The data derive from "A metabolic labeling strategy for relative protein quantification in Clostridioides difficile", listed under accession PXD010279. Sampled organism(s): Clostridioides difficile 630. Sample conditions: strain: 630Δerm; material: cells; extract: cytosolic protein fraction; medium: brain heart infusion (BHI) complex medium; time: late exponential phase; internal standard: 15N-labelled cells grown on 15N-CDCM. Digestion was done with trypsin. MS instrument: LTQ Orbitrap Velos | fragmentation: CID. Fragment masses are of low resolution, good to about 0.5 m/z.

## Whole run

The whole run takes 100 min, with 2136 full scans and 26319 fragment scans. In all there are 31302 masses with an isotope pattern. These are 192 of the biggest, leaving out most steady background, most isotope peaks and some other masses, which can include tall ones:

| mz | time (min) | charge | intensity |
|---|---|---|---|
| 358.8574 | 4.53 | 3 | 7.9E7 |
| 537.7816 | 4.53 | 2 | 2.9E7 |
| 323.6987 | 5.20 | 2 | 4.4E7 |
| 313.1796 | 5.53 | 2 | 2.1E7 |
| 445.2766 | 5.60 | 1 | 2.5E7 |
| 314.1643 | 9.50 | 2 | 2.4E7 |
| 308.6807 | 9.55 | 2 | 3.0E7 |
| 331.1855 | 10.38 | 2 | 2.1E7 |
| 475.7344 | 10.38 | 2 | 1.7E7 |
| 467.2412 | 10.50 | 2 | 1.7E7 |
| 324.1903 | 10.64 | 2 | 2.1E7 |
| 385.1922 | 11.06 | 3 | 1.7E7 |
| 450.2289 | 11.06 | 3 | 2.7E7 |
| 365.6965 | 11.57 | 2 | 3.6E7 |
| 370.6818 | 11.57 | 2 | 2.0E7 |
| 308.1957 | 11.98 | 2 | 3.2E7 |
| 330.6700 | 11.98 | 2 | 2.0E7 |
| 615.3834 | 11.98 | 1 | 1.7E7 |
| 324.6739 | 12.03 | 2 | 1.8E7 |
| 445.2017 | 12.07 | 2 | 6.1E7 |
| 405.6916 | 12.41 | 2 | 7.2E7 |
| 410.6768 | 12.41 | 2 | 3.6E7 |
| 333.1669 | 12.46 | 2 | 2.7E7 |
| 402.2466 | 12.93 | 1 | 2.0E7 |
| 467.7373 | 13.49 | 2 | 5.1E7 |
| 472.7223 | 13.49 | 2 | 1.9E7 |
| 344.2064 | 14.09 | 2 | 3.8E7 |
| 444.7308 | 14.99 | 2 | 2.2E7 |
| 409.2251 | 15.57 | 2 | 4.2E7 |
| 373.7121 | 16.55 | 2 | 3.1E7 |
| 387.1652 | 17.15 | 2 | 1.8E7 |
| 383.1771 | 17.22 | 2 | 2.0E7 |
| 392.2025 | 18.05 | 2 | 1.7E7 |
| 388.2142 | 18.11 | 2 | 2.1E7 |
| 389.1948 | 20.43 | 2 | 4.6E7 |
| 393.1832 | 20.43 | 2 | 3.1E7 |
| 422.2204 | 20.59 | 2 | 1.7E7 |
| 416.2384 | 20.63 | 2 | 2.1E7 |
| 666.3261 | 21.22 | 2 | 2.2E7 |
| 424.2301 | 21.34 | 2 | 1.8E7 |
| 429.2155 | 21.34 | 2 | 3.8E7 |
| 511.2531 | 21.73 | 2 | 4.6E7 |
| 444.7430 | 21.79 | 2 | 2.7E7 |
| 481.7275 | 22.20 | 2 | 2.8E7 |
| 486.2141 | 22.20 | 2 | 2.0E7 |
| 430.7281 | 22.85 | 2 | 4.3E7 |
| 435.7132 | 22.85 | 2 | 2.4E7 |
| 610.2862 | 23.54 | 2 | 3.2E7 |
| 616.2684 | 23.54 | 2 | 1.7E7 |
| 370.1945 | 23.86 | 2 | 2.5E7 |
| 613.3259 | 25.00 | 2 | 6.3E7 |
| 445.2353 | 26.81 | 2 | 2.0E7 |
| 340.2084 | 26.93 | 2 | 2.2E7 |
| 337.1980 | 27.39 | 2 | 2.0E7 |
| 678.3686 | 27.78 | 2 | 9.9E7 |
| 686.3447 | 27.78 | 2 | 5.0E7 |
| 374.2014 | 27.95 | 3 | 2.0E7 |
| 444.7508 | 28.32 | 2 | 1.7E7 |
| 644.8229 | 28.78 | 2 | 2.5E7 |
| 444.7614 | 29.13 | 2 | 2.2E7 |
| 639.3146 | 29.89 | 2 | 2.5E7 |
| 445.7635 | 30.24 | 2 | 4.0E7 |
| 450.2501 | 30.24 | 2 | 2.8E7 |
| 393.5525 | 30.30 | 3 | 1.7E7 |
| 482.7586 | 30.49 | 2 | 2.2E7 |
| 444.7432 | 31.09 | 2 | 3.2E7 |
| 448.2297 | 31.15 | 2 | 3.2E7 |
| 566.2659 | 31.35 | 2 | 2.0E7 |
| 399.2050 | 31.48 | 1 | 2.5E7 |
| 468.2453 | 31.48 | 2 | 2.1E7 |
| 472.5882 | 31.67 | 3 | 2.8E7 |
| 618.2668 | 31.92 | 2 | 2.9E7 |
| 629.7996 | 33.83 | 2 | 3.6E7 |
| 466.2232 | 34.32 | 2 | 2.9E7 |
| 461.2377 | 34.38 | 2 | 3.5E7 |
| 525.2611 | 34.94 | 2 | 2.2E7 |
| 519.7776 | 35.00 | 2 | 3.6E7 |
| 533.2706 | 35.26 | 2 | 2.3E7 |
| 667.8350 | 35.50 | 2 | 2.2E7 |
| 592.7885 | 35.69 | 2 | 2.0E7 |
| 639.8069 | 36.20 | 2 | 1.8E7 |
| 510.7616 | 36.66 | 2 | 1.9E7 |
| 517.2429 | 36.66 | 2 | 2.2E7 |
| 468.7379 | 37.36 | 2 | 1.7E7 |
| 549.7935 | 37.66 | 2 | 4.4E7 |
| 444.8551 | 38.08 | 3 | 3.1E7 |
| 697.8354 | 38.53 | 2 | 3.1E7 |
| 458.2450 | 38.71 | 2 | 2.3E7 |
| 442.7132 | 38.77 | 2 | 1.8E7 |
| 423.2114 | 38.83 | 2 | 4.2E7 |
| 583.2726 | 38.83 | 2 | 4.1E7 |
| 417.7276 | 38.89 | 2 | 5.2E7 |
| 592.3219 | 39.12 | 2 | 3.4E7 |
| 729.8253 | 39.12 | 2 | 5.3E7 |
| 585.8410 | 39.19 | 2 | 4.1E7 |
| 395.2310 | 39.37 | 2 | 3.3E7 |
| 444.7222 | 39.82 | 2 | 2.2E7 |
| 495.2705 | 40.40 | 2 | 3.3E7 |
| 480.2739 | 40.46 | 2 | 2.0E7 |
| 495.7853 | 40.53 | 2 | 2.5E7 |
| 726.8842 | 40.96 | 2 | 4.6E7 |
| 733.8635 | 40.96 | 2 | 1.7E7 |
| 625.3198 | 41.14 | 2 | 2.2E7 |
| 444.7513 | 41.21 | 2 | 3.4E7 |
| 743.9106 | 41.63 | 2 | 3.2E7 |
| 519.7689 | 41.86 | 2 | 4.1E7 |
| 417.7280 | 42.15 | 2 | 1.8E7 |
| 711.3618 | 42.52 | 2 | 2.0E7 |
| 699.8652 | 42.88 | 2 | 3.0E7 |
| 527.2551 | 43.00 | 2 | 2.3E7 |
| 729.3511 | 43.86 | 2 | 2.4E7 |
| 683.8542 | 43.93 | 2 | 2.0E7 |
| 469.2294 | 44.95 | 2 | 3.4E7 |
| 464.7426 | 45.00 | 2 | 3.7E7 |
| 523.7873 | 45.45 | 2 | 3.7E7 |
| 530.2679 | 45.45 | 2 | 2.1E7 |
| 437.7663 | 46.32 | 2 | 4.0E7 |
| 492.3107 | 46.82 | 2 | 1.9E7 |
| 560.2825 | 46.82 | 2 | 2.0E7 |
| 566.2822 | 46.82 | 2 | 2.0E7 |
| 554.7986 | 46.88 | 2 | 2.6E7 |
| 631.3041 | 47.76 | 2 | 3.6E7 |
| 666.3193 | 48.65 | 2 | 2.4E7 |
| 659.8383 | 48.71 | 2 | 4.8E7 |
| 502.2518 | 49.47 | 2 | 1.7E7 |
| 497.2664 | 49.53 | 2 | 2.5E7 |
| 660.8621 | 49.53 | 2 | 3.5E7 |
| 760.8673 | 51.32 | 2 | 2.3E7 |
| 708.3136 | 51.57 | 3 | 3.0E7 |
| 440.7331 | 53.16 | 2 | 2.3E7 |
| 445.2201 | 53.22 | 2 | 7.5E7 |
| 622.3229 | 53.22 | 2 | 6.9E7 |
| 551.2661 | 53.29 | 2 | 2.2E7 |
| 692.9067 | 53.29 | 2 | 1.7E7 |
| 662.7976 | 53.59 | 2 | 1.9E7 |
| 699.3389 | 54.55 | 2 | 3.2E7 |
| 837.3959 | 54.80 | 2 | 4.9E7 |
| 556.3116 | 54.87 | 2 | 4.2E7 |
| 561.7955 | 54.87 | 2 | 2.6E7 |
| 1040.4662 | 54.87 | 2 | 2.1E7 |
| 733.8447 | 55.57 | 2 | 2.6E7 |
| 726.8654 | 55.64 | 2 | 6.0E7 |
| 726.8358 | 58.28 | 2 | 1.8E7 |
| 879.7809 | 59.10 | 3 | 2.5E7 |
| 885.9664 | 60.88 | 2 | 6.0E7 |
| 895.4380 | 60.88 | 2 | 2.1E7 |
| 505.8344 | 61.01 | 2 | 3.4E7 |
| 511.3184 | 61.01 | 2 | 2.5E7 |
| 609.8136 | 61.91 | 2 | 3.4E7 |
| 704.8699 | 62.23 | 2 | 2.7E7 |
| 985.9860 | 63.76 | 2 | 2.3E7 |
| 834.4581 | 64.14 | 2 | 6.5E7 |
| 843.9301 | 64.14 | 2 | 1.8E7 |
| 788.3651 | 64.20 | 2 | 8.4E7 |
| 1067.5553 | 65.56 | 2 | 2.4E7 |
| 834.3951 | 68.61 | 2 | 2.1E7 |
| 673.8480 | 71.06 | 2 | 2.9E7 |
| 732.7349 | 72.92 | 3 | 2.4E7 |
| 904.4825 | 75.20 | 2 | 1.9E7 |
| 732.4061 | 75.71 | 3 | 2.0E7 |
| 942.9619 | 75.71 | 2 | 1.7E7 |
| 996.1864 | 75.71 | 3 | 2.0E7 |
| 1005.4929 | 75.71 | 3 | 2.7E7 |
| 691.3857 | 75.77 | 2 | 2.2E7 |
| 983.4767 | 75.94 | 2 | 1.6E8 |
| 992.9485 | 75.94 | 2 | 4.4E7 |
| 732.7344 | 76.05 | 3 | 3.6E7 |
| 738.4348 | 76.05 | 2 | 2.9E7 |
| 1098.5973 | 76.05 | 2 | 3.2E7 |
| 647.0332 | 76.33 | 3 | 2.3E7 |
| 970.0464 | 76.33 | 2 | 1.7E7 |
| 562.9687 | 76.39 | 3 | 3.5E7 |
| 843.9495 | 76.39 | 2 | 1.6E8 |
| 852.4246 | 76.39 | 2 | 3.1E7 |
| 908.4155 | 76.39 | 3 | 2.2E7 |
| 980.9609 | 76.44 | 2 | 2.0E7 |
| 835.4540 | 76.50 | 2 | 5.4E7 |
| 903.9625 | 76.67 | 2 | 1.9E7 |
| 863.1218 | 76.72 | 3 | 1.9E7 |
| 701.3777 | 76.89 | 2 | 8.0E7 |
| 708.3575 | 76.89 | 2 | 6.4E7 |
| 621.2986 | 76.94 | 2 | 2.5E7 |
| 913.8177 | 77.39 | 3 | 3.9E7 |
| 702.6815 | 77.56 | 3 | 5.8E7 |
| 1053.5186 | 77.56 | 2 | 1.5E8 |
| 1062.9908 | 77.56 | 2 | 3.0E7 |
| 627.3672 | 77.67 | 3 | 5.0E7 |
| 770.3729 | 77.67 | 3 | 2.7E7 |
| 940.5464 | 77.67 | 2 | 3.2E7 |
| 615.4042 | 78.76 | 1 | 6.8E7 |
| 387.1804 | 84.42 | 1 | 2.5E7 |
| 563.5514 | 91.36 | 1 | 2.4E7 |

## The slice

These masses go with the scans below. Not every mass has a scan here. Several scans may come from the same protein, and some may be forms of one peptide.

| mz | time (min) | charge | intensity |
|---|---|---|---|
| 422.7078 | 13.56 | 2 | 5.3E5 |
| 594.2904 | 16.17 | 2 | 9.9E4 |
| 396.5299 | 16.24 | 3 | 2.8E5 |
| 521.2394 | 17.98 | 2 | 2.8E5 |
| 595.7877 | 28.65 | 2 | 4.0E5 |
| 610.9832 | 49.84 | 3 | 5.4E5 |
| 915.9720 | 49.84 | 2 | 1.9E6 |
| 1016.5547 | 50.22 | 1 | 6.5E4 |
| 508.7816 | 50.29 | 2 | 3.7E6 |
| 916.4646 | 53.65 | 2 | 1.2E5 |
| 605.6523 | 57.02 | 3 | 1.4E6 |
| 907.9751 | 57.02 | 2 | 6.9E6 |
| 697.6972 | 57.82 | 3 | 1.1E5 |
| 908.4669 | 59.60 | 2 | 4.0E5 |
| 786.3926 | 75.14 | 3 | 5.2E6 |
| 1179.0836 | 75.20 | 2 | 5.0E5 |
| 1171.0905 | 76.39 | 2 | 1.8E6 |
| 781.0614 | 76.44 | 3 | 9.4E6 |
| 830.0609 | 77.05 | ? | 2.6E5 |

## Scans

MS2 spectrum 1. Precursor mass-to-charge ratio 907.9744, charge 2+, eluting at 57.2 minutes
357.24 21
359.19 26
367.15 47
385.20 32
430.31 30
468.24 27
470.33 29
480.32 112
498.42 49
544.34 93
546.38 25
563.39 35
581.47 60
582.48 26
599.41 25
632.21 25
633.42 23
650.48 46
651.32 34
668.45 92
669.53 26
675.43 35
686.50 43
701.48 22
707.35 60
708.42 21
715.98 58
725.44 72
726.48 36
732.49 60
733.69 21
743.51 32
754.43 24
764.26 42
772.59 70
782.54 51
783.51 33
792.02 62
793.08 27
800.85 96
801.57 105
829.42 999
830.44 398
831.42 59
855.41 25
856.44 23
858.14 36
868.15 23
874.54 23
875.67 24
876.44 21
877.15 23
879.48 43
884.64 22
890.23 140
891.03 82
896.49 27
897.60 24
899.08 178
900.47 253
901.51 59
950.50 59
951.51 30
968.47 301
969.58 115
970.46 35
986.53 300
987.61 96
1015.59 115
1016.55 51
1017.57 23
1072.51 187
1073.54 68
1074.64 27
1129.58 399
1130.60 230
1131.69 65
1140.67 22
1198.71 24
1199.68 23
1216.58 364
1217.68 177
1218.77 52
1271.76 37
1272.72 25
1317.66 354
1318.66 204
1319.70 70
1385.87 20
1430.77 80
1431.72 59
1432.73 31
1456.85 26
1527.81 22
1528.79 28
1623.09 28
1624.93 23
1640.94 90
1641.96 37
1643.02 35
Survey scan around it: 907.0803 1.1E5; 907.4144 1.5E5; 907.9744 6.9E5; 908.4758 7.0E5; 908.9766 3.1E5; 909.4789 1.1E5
Assigned peaks: y3 +AIR = 359.19, y4 +A = 430.31, y5 +N = 544.34, y6 +M = 675.43, y7 +G = 732.49, y8 +P = 829.42, y9 +A = 900.47, y10 +D = 1015.59, y11 +G = 1072.51, y12 +G = 1129.58, y13 +S = 1216.58, y14 +T = 1317.66, y15 +L = 1430.77, y17++ +GL = 800.85, b4 = 385.20, b5 +L = 498.42, b6 +T = 599.41, b7 +S = 686.50, b8 +G = 743.51, b11 +GDA = 986.53, b13 +PG = 1140.67, b14 +M = 1271.76, b16 +NA = 1456.85, b17 +A = 1527.81, b18 +I = 1640.94, b5-H2O = 480.32, b6-H2O = 581.47, b7-H2O = 668.45, b8-H2O = 725.44, b9-H2O = 782.54, b11-H2O = 968.47, a4 = 357.24, a5 = 470.33, precursor-H2O++ = 899.08, b6-H2O isotope = 582.48, b7-H2O isotope = 669.53, y7 isotope = 733.69, b9-H2O isotope = 783.51, y8 isotope = 830.44, y9 isotope = 901.51, b11-H2O isotope = 969.58, b11 isotope = 987.61, y10 isotope = 1016.55, y11 isotope = 1073.54, y12 isotope = 1130.60, y13 isotope = 1217.68, b14 isotope = 1272.72, y14 isotope = 1318.66, y15 isotope = 1431.72, b18 isotope = 1641.96
Match: TIGLLTSGGDAPGMNAAIR (0.99)

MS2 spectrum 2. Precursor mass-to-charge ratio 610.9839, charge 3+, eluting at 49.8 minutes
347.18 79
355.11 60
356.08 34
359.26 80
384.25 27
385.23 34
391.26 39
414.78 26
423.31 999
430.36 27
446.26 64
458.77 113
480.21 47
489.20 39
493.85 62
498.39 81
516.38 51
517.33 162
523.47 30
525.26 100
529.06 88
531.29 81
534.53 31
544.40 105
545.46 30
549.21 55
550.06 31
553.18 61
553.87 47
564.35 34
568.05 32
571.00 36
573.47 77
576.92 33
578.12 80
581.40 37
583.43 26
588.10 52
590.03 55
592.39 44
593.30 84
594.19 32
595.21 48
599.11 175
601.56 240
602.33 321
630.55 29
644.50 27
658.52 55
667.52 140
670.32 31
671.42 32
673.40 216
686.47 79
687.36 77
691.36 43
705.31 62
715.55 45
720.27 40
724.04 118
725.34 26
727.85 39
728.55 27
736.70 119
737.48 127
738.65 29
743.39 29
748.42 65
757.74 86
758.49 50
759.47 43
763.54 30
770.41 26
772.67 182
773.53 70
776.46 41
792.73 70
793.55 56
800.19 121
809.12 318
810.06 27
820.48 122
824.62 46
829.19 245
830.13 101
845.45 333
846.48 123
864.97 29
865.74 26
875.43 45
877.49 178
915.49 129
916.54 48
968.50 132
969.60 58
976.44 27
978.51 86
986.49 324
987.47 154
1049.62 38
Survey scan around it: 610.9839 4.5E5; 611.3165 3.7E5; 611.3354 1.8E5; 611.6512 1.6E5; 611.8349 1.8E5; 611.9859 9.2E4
Relative to scan 1, this peptide measures about 16.00 Da heavier. The peaks in common include that scan's b4, b5, b7, b8, b11, y3, y4 and y5. Moved by the same mass, divided by the ion's charge: scan 1's y6 to 691.36, y7 to 748.42, y8 to 845.45, y17++ to 809.12.
Assigned peaks: y3 +AIR = 359.26, y4 +A = 430.36, y5 +N = 544.40, y6 +M(+15.99) = 691.36, y7 +G = 748.42, y8 +P = 845.45, y8++ = 423.31, y14++ = 667.52, y15++ +L = 724.04, y17++ +GL = 809.12, b4 = 385.23, b5 +L = 498.39, b7 +TS = 686.47, b8 +G = 743.39, b10 +GD = 915.49, b11 +A = 986.49, b16++ = 736.70, b17++ +A = 772.67, b18++ +I = 829.19, y6-H2O = 673.40, b11-H2O = 968.50, y5 isotope = 545.46, y8 isotope = 846.48, b11-H2O isotope = 969.60, b11 isotope = 987.47
Match: TIGLLTSGGDAPGM(+15.99)NAAIR (0.99)

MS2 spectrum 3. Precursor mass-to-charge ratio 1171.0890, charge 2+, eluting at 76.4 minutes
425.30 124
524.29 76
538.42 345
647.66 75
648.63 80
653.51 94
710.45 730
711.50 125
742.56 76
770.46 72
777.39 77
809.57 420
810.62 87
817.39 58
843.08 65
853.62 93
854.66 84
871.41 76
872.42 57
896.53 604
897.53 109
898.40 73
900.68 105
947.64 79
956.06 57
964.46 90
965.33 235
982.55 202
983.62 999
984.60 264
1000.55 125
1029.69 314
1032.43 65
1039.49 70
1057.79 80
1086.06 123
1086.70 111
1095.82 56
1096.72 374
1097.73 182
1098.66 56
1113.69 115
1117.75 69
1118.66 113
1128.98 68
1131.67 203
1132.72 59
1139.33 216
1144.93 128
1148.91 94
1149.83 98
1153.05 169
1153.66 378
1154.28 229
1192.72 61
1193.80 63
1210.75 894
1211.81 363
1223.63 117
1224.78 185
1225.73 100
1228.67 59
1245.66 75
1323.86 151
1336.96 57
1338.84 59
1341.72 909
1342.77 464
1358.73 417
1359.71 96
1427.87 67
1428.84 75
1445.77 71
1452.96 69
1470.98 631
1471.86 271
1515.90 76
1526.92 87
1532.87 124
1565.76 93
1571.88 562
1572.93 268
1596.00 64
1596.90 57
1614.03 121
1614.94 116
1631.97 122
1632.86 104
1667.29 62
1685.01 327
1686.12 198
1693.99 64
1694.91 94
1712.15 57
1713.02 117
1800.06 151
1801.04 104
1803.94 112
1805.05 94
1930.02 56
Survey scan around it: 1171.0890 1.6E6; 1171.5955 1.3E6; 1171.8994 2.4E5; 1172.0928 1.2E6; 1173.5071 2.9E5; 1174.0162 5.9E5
Assigned peaks: y3 +IHR = 425.30, y4 +I = 538.42, y5 +D = 653.51, y6 +G = 710.45, y7 +V = 809.57, y8 +S = 896.53, y9 +S = 983.62, y10 +L = 1096.72, y11 +N = 1210.75, y12 +M = 1341.72, y13 +E = 1470.98, y14 +T = 1571.88, y15 +L = 1685.01, y15++ = 843.08, y16 +D = 1800.06, y16++ = 900.68, y17++ +E = 965.33, y18++ +E = 1029.69, y19++ +L = 1086.06, b7 = 770.46, b8 +T = 871.41, b9 +E = 1000.55, b10 +M = 1131.67, b11 +N = 1245.66, b12 +L = 1358.73, b13 +S = 1445.77, b14 +S = 1532.87, b15 +V = 1631.97, b17 +GD = 1803.94, y11-H2O = 1192.72, y11-NH3 = 1193.80, y12-H2O = 1323.86, y13-H2O = 1452.96, y17-H2O++ = 956.06, b5-H2O = 524.29, b8-H2O = 853.62, b9-H2O = 982.55, b10-H2O = 1113.69, b11-NH3 = 1228.67, b13-H2O = 1427.87, b13-NH3 = 1428.84, b14-NH3 = 1515.90, a7 = 742.56, y6 isotope = 711.50, y7 isotope = 810.62, y8 isotope = 897.53, y9 isotope = 984.60, y10 isotope = 1097.73, b10 isotope = 1132.72, y11 isotope = 1211.81, y12 isotope = 1342.77, b12 isotope = 1359.71, y13 isotope = 1471.86, y14 isotope = 1572.93, b15 isotope = 1632.86, y15 isotope = 1686.12, y16 isotope = 1801.04, b17 isotope = 1805.05
Match: GLLEEDLTEMNLSSVGDIIHR (0.99)

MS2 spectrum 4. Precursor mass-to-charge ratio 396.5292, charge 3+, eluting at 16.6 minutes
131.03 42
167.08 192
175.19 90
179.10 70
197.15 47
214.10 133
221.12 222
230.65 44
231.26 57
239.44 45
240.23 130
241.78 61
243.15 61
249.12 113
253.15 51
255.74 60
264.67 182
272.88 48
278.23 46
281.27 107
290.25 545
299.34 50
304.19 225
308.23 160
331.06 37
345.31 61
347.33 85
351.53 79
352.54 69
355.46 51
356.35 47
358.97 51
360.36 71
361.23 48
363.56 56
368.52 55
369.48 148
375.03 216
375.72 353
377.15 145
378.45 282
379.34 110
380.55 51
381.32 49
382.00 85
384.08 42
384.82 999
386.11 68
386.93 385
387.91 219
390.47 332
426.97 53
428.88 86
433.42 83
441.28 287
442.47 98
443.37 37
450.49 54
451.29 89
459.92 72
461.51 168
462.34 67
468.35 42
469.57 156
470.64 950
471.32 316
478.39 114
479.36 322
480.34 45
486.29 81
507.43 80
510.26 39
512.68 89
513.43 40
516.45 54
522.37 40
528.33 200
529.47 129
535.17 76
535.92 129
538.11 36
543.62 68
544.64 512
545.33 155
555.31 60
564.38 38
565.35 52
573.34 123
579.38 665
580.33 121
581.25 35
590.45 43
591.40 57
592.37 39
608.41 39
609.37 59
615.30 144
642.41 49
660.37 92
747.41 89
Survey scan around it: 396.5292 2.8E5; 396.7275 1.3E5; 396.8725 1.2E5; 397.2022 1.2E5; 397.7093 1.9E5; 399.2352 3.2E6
Assigned peaks: y1 +R = 175.19, y2 +E = 304.19, y3 +H = 441.28, y4 +S = 528.33, y4++ = 264.67, y5 +S = 615.30, y5++ = 308.23, b4 = 486.29, b5 +S = 573.34, b6 +S = 660.37, b7 +S = 747.41, b9++ +HE = 507.43, precursor-H2O+++ = 390.47, y3 isotope = 442.47
Match: IRDTSSSHER (0.99)

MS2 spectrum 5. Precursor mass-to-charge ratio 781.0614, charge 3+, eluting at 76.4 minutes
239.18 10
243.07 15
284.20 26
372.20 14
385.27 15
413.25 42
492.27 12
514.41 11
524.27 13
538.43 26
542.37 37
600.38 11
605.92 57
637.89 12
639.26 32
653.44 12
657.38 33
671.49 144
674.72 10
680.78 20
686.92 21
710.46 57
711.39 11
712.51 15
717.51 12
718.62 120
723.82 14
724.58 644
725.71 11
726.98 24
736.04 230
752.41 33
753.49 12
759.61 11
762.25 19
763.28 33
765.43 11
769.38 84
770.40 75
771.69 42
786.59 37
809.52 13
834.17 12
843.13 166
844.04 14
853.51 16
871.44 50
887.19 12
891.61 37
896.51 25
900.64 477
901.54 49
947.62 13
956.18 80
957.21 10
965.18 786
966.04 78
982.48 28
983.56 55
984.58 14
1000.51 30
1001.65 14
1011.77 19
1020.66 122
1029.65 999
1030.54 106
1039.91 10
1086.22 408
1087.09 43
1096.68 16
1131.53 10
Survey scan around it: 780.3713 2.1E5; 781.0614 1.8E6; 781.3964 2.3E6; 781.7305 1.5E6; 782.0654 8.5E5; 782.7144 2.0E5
The same neutral mass as scan 3, at another charge and at about the same time. Recurring here: that scan's y6, y8, y9, y15++, y16++, y17++, y18++ and y19++.
Assigned peaks: y4 = 538.43, y6 +GD = 710.46, y8 +SV = 896.51, y9 +S = 983.56, y11++ +NL = 605.92, y12++ +M = 671.49, y13++ +E = 736.04, y14++ +T = 786.59, y15++ +L = 843.13, y16++ +D = 900.64, y17++ +E = 965.18, y18++ +E = 1029.65, y19++ +L = 1086.22, y19+++ = 724.58, b3 +GLL = 284.20, b4 +E = 413.25, b5 +E = 542.37, b6 +D = 657.38, b7 +L = 770.40, b8 +T = 871.44, b9 +E = 1000.51, y13-H2O++ = 726.98, y16-H2O++ = 891.61, y17-H2O++ = 956.18, y18-H2O++ = 1020.66, y19-H2O+++ = 718.62, b6-H2O = 639.26, b7-H2O = 752.41, b9-H2O = 982.48, y6 isotope = 711.39, b7-H2O isotope = 753.49, y9 isotope = 984.58, b9 isotope = 1001.65
Match: GLLEEDLTEMNLSSVGDIIHR (0.99)

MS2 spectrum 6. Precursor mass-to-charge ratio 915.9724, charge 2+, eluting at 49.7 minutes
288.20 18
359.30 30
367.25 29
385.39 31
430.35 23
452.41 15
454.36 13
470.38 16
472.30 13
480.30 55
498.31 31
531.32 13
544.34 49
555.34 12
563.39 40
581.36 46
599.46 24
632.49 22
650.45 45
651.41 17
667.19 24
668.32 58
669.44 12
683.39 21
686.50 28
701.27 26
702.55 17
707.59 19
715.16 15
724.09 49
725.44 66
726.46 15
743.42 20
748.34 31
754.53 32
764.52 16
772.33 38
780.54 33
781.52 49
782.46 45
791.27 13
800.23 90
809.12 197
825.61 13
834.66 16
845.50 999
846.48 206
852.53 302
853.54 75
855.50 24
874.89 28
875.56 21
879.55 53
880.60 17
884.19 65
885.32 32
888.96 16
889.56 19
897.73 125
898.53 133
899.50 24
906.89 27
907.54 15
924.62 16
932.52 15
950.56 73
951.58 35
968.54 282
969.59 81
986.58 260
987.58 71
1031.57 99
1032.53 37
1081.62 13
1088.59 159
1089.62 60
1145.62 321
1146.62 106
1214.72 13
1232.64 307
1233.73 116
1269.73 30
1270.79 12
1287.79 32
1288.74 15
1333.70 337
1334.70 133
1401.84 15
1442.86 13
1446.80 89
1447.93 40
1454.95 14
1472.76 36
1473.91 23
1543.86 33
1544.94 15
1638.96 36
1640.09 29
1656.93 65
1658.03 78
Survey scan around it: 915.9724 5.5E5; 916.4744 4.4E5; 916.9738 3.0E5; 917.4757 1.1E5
The same neutral mass as scan 2, at another charge and at about the same time. Shared peaks include scan 2's b11, y3, y4, y5, y7, y8, y15++ and y17++.
Assigned peaks: y3 +AIR = 359.30, y4 +A = 430.35, y5 +N = 544.34, y7 +GM(+15.99) = 748.34, y8 +P = 845.50, y10 +DA = 1031.57, y11 +G = 1088.59, y12 +G = 1145.62, y13 +S = 1232.64, y14 +T = 1333.70, y15 +L = 1446.80, y15++ = 724.09, y16++ +L = 780.54, y17++ +G = 809.12, b4 = 385.39, b5 +L = 498.31, b6 +T = 599.46, b7 +S = 686.50, b8 +G = 743.42, b11 +GDA = 986.58, b14 +PGM(+15.99) = 1287.79, b16 +NA = 1472.76, b17 +A = 1543.86, b18 +I = 1656.93, y17-H2O++ = 800.23, b4-H2O = 367.25, b5-H2O = 480.30, b6-H2O = 581.36, b8-H2O = 725.44, b11-H2O = 968.54, b14-H2O = 1269.73, b18-H2O = 1638.96, y9-H2O or b10-NH3 = 898.53, b8-H2O isotope = 726.46, y8 isotope = 846.48, b11-H2O isotope = 969.59, b11 isotope = 987.58, y10 isotope = 1032.53, y11 isotope = 1089.62, y12 isotope = 1146.62, y13 isotope = 1233.73, b14-H2O isotope = 1270.79, b14 isotope = 1288.74, y14 isotope = 1334.70, y15 isotope = 1447.93, b16 isotope = 1473.91, b17 isotope = 1544.94, b18-H2O isotope = 1640.09, b18 isotope = 1658.03
Match: TIGLLTSGGDAPGM(+15.99)NAAIR (0.98)

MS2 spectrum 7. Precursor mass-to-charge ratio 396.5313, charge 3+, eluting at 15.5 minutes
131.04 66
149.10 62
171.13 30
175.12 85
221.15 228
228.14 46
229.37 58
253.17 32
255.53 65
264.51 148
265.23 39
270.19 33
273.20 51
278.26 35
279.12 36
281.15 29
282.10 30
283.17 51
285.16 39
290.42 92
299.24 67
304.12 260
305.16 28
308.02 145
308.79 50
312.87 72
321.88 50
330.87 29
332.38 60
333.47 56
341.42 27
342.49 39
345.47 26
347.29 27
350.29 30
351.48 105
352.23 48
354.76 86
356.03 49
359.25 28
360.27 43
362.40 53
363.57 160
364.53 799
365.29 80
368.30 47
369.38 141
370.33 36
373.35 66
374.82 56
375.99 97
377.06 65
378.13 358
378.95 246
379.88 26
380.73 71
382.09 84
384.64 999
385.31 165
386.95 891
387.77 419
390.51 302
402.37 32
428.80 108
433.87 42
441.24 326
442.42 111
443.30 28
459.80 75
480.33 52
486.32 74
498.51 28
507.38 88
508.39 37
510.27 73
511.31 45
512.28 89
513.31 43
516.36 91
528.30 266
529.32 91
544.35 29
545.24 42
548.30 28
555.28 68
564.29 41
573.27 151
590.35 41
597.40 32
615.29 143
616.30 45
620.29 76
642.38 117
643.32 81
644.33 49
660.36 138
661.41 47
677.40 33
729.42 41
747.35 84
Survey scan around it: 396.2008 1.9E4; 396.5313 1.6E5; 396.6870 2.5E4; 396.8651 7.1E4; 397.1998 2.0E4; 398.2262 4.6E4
The same precursor as scan 4. The peaks in common include that scan's b7, b9++, y1, y2, y3, y4, y5 and y5++.
Assigned peaks: y1 +R = 175.12, y2 +E = 304.12, y3 +H = 441.24, y3++ = 221.15, y4 +S = 528.30, y5 +S = 615.29, y5++ = 308.02, b2 +IR = 270.19, b3 +D = 385.31, b4 +T = 486.32, b5 +S = 573.27, b6 +S = 660.36, b7 +S = 747.35, b9++ +HE = 507.38, y4-H2O = 510.27, b6-H2O = 642.38, precursor-H2O+++ = 390.51, y3 isotope = 442.42, y4 isotope = 529.32, y5 isotope = 616.30, b6 isotope = 661.41
Match: IRDTSSSHER (0.99)

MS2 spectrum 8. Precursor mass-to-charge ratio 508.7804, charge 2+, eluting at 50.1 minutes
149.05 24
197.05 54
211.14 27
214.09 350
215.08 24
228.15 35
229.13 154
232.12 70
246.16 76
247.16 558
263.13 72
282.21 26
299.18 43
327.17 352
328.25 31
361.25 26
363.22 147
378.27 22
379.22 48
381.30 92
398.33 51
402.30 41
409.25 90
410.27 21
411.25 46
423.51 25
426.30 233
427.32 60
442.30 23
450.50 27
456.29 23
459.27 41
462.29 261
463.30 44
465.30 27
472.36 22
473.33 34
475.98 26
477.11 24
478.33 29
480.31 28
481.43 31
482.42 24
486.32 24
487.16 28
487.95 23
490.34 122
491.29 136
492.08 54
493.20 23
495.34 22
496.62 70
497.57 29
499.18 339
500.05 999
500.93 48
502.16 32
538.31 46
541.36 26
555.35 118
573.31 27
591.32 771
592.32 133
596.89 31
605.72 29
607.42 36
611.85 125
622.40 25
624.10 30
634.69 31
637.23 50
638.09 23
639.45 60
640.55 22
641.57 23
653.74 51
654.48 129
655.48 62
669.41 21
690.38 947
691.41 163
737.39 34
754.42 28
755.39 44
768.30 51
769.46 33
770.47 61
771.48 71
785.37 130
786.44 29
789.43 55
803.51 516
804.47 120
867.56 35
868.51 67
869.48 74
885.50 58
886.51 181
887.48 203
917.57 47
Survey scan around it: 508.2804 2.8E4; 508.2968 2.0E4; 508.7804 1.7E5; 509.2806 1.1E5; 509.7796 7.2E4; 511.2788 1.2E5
Assigned peaks: y2 +GR = 232.12, y3 +M = 363.22, y4 +V = 462.29, y5 +E = 591.32, y6 +V = 690.38, y7 +I = 803.51, y8 +N = 917.57, b2 +VN = 214.09, b3 +I = 327.17, b4 +V = 426.30, b5 +E = 555.35, b6 +V = 654.48, b7 +M = 785.37, y5-H2O = 573.31, b2-NH3 = 197.05, b4-NH3 = 409.25, b5-NH3 = 538.31, precursor-H2O++ = 500.05, b4-NH3 isotope = 410.27, b4 isotope = 427.32, y4 isotope = 463.30, y5 isotope = 592.32, b6 isotope = 655.48, y6 isotope = 691.41, y7 isotope = 804.47
Match: VNIVEVMGR (0.99)

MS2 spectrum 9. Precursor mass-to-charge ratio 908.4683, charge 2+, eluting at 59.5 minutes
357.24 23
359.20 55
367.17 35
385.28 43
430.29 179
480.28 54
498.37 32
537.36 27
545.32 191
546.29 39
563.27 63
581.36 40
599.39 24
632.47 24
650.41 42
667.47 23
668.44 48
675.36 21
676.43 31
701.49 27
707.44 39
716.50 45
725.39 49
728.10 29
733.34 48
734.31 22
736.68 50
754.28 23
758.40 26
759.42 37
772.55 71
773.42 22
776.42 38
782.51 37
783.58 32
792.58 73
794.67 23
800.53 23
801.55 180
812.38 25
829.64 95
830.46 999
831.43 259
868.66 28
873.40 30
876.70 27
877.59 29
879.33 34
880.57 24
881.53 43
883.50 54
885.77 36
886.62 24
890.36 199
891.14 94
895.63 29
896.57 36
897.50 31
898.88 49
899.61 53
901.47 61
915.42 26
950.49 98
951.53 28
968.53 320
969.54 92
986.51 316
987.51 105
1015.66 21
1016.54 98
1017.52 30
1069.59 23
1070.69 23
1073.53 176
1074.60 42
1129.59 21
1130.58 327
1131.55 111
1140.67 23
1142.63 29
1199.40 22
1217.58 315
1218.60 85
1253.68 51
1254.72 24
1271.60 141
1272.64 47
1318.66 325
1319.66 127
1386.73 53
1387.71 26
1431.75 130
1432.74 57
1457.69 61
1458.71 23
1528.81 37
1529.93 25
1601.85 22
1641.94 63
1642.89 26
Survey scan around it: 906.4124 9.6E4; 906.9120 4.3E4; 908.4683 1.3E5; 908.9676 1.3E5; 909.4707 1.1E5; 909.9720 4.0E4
Against scan 1, this peptide measures about 0.99 Da heavier. Shared peaks include that scan's b4, b5, b6, b11, b13, b14, y3 and y4.
Assigned peaks: y3 +AIR = 359.20, y4 +A = 430.29, y5 +N(+0.98) = 545.32, y6 +M = 676.43, y7 +G = 733.34, y8 +P = 830.46, y9 +A = 901.47, y10 +D = 1016.54, y11 +G = 1073.53, y12 +G = 1130.58, y13 +S = 1217.58, y14 +T = 1318.66, y15 +L = 1431.75, y17 +GL = 1601.85, y17++ = 801.55, b4 = 385.28, b5 +L = 498.37, b6 +T = 599.39, b9 +SGG = 800.53, b10 +D = 915.42, b11 +A = 986.51, b13 +PG = 1140.67, b14 +M = 1271.60, b15 +N(+0.98) = 1386.73, b16 +A = 1457.69, b17 +A = 1528.81, b18 +I = 1641.94, y8-H2O = 812.38, y9-H2O = 883.50, b4-H2O = 367.17, b5-H2O = 480.28, b6-H2O = 581.36, b7-H2O = 668.44, b8-H2O = 725.39, b9-H2O = 782.51, b11-H2O = 968.53, b14-H2O = 1253.68, a4 = 357.24, y5 isotope = 546.29, y7 isotope = 734.31, y8 isotope = 831.43, b11-H2O isotope = 969.54, b11 isotope = 987.51, y10 isotope = 1017.52, y11 isotope = 1074.60, y12 isotope = 1131.55, y13 isotope = 1218.60, b14-H2O isotope = 1254.72, b14 isotope = 1272.64, y14 isotope = 1319.66, b15 isotope = 1387.71, y15 isotope = 1432.74, b16 isotope = 1458.71, b17 isotope = 1529.93, b18 isotope = 1642.89
Match: TIGLLTSGGDAPGMN(+0.98)AAIR (0.99)

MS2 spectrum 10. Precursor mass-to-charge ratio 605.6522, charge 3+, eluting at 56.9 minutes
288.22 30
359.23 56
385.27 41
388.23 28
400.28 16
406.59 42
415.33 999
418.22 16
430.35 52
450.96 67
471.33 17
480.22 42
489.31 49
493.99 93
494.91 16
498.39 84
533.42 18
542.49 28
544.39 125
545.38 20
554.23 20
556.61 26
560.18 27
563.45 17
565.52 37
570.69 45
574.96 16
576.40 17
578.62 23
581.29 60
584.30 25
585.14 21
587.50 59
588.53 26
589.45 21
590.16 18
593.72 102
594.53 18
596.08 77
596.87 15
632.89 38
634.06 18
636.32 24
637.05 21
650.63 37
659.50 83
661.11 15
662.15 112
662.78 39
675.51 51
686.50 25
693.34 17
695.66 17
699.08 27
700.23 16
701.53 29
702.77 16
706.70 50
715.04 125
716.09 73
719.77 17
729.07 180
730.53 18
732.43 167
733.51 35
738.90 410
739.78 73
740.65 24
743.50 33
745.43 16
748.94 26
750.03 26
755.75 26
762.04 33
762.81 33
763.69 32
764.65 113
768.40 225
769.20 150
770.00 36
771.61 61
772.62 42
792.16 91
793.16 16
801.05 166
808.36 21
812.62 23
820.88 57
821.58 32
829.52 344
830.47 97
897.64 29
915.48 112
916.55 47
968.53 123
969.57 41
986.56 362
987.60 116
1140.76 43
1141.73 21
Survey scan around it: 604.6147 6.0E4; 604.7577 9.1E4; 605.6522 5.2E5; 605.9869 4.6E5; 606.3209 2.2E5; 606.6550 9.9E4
Same neutral mass as scan 1, in a different charge state and at about the same time. Shared peaks include that scan's b13, y3, y4, y5, y6, y7, y8 and y17++.
Assigned peaks: y2 +IR = 288.22, y3 +A = 359.23, y4 +A = 430.35, y5 +N = 544.39, y6 +M = 675.51, y7 +G = 732.43, y8 +P = 829.52, y8++ = 415.33, y9++ +A = 450.96, y14++ = 659.50, y17++ +GLL = 801.05, b4 = 385.27, b5 +L = 498.39, b7 +TS = 686.50, b8 +G = 743.50, b10 +GD = 915.48, b11 +A = 986.56, b11++ = 493.99, b13 +PG = 1140.76, b14++ +M = 636.32, b16++ +NA = 729.07, b17++ +A = 764.65, y17-H2O++ = 792.16, b11-H2O = 968.53, y5 isotope = 545.38, y7 isotope = 733.51, y8 isotope = 830.47, b10 isotope = 916.55, b11-H2O isotope = 969.57, b11 isotope = 987.60, b13 isotope = 1141.73
Match: TIGLLTSGGDAPGMNAAIR (0.99)

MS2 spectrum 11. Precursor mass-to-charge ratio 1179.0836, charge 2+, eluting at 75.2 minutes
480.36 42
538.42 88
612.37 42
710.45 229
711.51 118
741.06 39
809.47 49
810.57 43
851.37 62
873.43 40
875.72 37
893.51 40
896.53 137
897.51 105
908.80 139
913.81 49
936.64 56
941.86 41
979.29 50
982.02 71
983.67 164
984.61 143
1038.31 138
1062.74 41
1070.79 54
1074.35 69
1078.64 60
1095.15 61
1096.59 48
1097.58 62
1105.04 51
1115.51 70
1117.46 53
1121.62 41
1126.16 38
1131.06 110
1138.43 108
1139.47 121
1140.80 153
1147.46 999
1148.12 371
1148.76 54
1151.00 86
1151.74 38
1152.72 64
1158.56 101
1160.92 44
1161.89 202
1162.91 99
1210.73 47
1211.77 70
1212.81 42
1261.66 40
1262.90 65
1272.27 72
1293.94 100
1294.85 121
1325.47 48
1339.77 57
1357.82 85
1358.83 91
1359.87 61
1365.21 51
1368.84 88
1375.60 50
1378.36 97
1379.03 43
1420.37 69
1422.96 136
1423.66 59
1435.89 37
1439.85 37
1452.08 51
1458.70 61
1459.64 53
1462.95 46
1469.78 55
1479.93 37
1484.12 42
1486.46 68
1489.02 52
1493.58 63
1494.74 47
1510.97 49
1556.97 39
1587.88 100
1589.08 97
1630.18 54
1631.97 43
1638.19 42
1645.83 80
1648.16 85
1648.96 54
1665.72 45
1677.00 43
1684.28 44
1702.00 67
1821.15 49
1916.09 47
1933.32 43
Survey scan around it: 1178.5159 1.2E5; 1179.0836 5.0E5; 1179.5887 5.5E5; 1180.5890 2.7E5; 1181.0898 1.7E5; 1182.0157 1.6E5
Compared with scan 3, this peptide measures about 15.99 Da heavier. Recurring here: scan 3's y4, y6, y7, y8, y9, y10 and y11. Moved by the same mass, divided by the ion's charge: that scan's b10 to 1147.46, b11 to 1261.66, y12 to 1357.82, y14 to 1587.88, y16++ to 908.80.
Assigned peaks: y4 = 538.42, y6 +GD = 710.45, y7 +V = 809.47, y8 +S = 896.53, y9 +S = 983.67, y10 +L = 1096.59, y11 +N = 1210.73, y12 +M(+15.99) = 1357.82, y14 +TE = 1587.88, y16++ +DL = 908.80, y20++ = 1151.00, b10 = 1147.46, b11 +N = 1261.66, y10-H2O = 1078.64, y12-H2O = 1339.77, y13-NH3 = 1469.78, y6 isotope = 711.51, y14 isotope = 1589.08
Match: GLLEEDLTEM(+15.99)NLSSVGDIIHR (0.99)

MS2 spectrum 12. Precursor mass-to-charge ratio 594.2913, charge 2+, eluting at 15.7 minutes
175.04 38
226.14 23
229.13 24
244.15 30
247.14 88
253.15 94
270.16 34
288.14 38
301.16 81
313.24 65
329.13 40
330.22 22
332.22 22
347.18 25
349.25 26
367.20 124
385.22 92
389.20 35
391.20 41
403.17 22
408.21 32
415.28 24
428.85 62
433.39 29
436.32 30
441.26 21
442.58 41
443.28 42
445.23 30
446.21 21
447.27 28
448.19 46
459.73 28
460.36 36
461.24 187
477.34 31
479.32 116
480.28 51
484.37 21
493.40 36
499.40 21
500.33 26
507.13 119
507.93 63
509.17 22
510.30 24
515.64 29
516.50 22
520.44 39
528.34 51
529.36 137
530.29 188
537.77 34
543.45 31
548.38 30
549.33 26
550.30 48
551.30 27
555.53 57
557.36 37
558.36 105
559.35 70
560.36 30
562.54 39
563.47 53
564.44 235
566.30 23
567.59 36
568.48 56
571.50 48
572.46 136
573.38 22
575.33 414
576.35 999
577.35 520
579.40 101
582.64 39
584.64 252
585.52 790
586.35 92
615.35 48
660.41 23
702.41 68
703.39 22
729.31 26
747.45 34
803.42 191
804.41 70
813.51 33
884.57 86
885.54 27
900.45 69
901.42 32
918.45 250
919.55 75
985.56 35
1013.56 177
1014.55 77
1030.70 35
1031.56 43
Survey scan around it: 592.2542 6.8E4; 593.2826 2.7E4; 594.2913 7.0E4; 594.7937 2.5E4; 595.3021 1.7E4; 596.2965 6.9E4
Same neutral mass as scan 4, in a different charge state. The peaks in common include that scan's b6, b7, y3, y4 and y5.
Assigned peaks: y3 +HER = 441.26, y4 +S = 528.34, y5 +S = 615.35, y6 +S = 702.41, y7 +T = 803.42, y8 +D = 918.45, b2 +IR = 270.16, b3 +D = 385.22, b6 +TSS = 660.41, b7 +S = 747.45, b8 +H = 884.57, b9 +E = 1013.56, y4-H2O = 510.30, y8-H2O = 900.45, b2-NH3 = 253.15, b3-H2O = 367.20, precursor-H2O++ = 585.52, y6 isotope = 703.39, y7 isotope = 804.41, b8 isotope = 885.54, y8 isotope = 919.55, b9 isotope = 1014.55
Match: IRDTSSSHER (0.99)

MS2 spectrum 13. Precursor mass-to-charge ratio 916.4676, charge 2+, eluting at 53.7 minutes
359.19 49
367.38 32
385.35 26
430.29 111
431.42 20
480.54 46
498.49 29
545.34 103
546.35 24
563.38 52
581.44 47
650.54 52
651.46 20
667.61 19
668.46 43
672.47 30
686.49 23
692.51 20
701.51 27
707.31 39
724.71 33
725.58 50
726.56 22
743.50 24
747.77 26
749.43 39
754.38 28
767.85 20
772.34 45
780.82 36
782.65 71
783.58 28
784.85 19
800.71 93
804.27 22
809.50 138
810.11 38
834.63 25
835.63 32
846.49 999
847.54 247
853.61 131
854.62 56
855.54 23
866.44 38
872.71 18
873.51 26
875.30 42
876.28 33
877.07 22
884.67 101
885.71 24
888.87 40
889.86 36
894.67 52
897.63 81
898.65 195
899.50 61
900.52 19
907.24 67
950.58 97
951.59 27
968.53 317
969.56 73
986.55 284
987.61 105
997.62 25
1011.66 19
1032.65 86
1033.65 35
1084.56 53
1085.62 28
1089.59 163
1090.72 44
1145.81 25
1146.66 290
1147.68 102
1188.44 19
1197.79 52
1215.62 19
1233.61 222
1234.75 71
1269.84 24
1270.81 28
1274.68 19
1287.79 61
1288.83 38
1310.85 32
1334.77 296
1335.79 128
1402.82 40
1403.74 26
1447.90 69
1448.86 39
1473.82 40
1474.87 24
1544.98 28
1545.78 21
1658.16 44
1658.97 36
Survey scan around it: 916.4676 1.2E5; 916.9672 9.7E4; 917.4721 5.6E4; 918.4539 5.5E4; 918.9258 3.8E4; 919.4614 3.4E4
Compared with scan 6, this peptide measures about 0.99 Da heavier. Shared peaks include scan 6's b5, b7, b8, b11, b14, y3, y4 and y17++.
Assigned peaks: y3 +AIR = 359.19, y4 +A = 430.29, y5 +N(+0.98) = 545.34, y6 +M(+15.99) = 692.51, y7 +G = 749.43, y8 +P = 846.49, y10 +DA = 1032.65, y11 +G = 1089.59, y12 +G = 1146.66, y13 +S = 1233.61, y14 +T = 1334.77, y15 +L = 1447.90, y17++ +GL = 809.50, b4 = 385.35, b5 +L = 498.49, b7 +TS = 686.49, b8 +G = 743.50, b11 +GDA = 986.55, b14 +PGM(+15.99) = 1287.79, b15 +N(+0.98) = 1402.82, b16 +A = 1473.82, b17 +A = 1544.98, y13-H2O = 1215.62, b4-H2O = 367.38, b5-H2O = 480.54, b6-H2O = 581.44, b7-H2O = 668.46, b8-H2O = 725.58, b9-H2O = 782.65, b10-H2O = 897.63, b11-H2O = 968.53, b14-H2O = 1269.84, b9 or y17-H2O++ = 800.71, y4 isotope = 431.42, y5 isotope = 546.35, b8-H2O isotope = 726.56, b9-H2O isotope = 783.58, y8 isotope = 847.54, b11-H2O isotope = 969.56, b11 isotope = 987.61, y10 isotope = 1033.65, y11 isotope = 1090.72, y12 isotope = 1147.68, y13 isotope = 1234.75, b14 isotope = 1288.83, y14 isotope = 1335.79, b15 isotope = 1403.74, y15 isotope = 1448.86, b16 isotope = 1474.87
Match: TIGLLTSGGDAPGM(+15.99)N(+0.98)AAIR (0.98)

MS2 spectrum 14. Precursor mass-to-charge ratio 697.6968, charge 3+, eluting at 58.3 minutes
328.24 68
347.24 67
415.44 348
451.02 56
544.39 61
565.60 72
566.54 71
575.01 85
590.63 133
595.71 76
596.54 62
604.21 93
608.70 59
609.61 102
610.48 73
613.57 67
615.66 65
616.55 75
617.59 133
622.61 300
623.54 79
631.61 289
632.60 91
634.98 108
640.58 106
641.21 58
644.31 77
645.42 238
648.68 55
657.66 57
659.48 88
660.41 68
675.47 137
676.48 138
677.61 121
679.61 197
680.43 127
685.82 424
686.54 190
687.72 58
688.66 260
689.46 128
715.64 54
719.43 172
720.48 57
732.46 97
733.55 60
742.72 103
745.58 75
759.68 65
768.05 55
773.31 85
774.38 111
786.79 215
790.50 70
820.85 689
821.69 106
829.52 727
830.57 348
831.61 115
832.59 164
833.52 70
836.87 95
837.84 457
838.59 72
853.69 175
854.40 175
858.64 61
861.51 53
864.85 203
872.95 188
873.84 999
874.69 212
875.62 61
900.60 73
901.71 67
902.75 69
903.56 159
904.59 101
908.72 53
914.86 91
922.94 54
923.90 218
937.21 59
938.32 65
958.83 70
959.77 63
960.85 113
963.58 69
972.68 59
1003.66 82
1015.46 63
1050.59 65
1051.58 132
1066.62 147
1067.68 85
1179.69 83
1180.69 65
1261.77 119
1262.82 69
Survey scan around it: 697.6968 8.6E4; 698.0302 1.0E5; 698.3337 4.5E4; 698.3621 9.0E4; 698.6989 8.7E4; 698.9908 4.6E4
Assigned peaks: y5 = 544.39, y6 +M = 675.47, y7 +G = 732.46, y8 +P = 829.52, y8++ = 415.44, y9 +A = 900.60, y10 +D = 1015.46, y14++ = 659.48, b7 = 773.31, b13 = 1261.77, b13++ = 631.61, b13-H2O++ = 622.61, y7 isotope = 733.55, y8 isotope = 830.57, b13 isotope = 1262.82
Match: M(+15.99)KTIGLLTSGGDAPGMNAAIR via the M+1 peak (0.99)

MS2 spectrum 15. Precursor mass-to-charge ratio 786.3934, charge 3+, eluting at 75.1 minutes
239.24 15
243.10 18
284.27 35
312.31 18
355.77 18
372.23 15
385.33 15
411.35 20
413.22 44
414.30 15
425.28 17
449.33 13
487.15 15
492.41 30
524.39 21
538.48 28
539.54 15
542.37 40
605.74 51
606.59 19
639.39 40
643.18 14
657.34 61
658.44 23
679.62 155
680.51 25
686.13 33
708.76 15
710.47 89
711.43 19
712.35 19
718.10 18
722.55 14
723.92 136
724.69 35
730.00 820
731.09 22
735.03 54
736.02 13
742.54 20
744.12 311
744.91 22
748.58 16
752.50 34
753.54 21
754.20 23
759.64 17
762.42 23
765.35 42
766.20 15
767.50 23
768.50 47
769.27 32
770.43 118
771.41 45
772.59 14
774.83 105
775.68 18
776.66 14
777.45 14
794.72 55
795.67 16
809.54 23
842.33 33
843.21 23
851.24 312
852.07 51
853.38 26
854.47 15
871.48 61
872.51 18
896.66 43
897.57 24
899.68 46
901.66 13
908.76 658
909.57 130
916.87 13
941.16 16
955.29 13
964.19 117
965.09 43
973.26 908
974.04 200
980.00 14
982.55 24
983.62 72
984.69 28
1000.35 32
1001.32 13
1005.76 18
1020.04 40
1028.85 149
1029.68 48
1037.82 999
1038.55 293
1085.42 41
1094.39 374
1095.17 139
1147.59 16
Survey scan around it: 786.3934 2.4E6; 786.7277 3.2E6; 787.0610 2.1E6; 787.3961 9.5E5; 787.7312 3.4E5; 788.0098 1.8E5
The same neutral mass as scan 11, in a different charge state and at about the same time. Shared peaks include that scan's y4, y6, y7, y8, y9 and y16++.
Assigned peaks: y4 = 538.48, y6 +GD = 710.47, y7 +V = 809.54, y8 +S = 896.66, y9 +S = 983.62, y12++ +M(+15.99)NL = 679.62, y13++ +E = 744.12, y15++ +LT = 851.24, y16++ +D = 908.76, y17++ +E = 973.26, y18++ +E = 1037.82, y19++ +L = 1094.39, y19+++ = 730.00, b3 +GLL = 284.27, b4 +E = 413.22, b5 +E = 542.37, b6 +D = 657.34, b7 +L = 770.43, b8 +T = 871.48, b14++ = 774.83, y17-H2O++ = 964.19, y19-H2O+++ = 723.92, b6-H2O = 639.39, b7-H2O = 752.50, b9-H2O = 982.55, y18-H2O++ or y18-NH3++ = 1028.85, b4 isotope = 414.30, b6 isotope = 658.44, y6 isotope = 711.43, b7-H2O isotope = 753.54, b7 isotope = 771.41, b8 isotope = 872.51, y8 isotope = 897.57, y9 isotope = 984.69
Match: GLLEEDLTEM(+15.99)NLSSVGDIIHR (0.99)

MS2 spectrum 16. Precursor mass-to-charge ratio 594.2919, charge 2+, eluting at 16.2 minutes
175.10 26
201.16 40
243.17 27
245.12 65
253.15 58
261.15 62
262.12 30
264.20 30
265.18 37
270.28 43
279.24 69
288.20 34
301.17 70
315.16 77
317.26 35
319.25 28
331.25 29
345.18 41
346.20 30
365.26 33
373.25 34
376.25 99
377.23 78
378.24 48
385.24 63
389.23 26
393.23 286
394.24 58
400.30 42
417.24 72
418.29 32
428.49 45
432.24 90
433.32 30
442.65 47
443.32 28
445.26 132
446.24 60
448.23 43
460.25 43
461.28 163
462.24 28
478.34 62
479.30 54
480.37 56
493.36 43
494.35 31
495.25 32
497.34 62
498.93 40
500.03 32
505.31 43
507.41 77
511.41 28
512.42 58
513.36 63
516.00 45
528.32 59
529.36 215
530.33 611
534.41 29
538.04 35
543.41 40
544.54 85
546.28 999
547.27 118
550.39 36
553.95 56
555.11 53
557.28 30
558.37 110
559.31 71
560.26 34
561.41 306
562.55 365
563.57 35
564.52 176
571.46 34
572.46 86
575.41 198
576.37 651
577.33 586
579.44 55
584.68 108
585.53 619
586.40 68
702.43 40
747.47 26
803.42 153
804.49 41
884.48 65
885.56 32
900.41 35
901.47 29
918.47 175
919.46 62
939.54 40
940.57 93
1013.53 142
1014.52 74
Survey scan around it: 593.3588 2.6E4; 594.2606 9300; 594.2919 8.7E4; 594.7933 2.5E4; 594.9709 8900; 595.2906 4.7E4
Same precursor as scan 12 and at about the same time. Recurring here: scan 12's b3, b7, b8, b9, y4, y6, y7 and y8.
Assigned peaks: y1 +R = 175.10, y4 +SHE = 528.32, y6 +SS = 702.43, y7 +T = 803.42, y8 +D = 918.47, b2 +IR = 270.28, b3 +D = 385.24, b7 = 747.47, b8 +H = 884.48, b9 +E = 1013.53, y7-H2O++ = 393.23, y8-H2O = 900.41, b2-NH3 = 253.15, precursor-H2O++ = 585.53, y7 isotope = 804.49, b8 isotope = 885.56, y8 isotope = 919.46, b9 isotope = 1014.52
Match: IRDTSSSHER (0.99)

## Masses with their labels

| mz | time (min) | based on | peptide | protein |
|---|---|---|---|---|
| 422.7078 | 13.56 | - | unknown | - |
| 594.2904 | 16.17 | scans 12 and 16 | IRDTSSSHER | pfkA |
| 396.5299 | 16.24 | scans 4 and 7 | IRDTSSSHER | pfkA |
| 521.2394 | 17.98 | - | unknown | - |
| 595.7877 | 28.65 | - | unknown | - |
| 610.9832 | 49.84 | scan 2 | TIGLLTSGGDAPGM(+15.99)NAAIR | pfkA |
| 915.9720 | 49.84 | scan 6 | TIGLLTSGGDAPGM(+15.99)NAAIR | pfkA |
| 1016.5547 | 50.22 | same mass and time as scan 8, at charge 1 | VNIVEVMGR | pfkA |
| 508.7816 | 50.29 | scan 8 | VNIVEVMGR | pfkA |
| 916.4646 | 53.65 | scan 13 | TIGLLTSGGDAPGM(+15.99)N(+0.98)AAIR | pfkA |
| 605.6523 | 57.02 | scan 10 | TIGLLTSGGDAPGMNAAIR | pfkA |
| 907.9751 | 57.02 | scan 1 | TIGLLTSGGDAPGMNAAIR | pfkA |
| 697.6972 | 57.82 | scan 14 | M(+15.99)KTIGLLTSGGDAPGMNAAIR via the M+1 peak | pfkA |
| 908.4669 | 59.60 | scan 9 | TIGLLTSGGDAPGMN(+0.98)AAIR | pfkA |
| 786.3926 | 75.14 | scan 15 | GLLEEDLTEM(+15.99)NLSSVGDIIHR | pfkA |
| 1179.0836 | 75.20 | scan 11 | GLLEEDLTEM(+15.99)NLSSVGDIIHR | pfkA |
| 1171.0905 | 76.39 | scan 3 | GLLEEDLTEMNLSSVGDIIHR | pfkA |
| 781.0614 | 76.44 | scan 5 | GLLEEDLTEMNLSSVGDIIHR | pfkA |
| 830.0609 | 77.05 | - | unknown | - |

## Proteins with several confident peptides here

- Scans 1, 2, 3, 4, 5, 6, 7, 8, 9, 10, 11, 12, 13, 14, 15 and 16: 5 peptides of ATP-dependent 6-phosphofructokinase (pfkA, Q180P4). These scans cover residues 1-21, 43-63 and 153-171 of its 319 residues.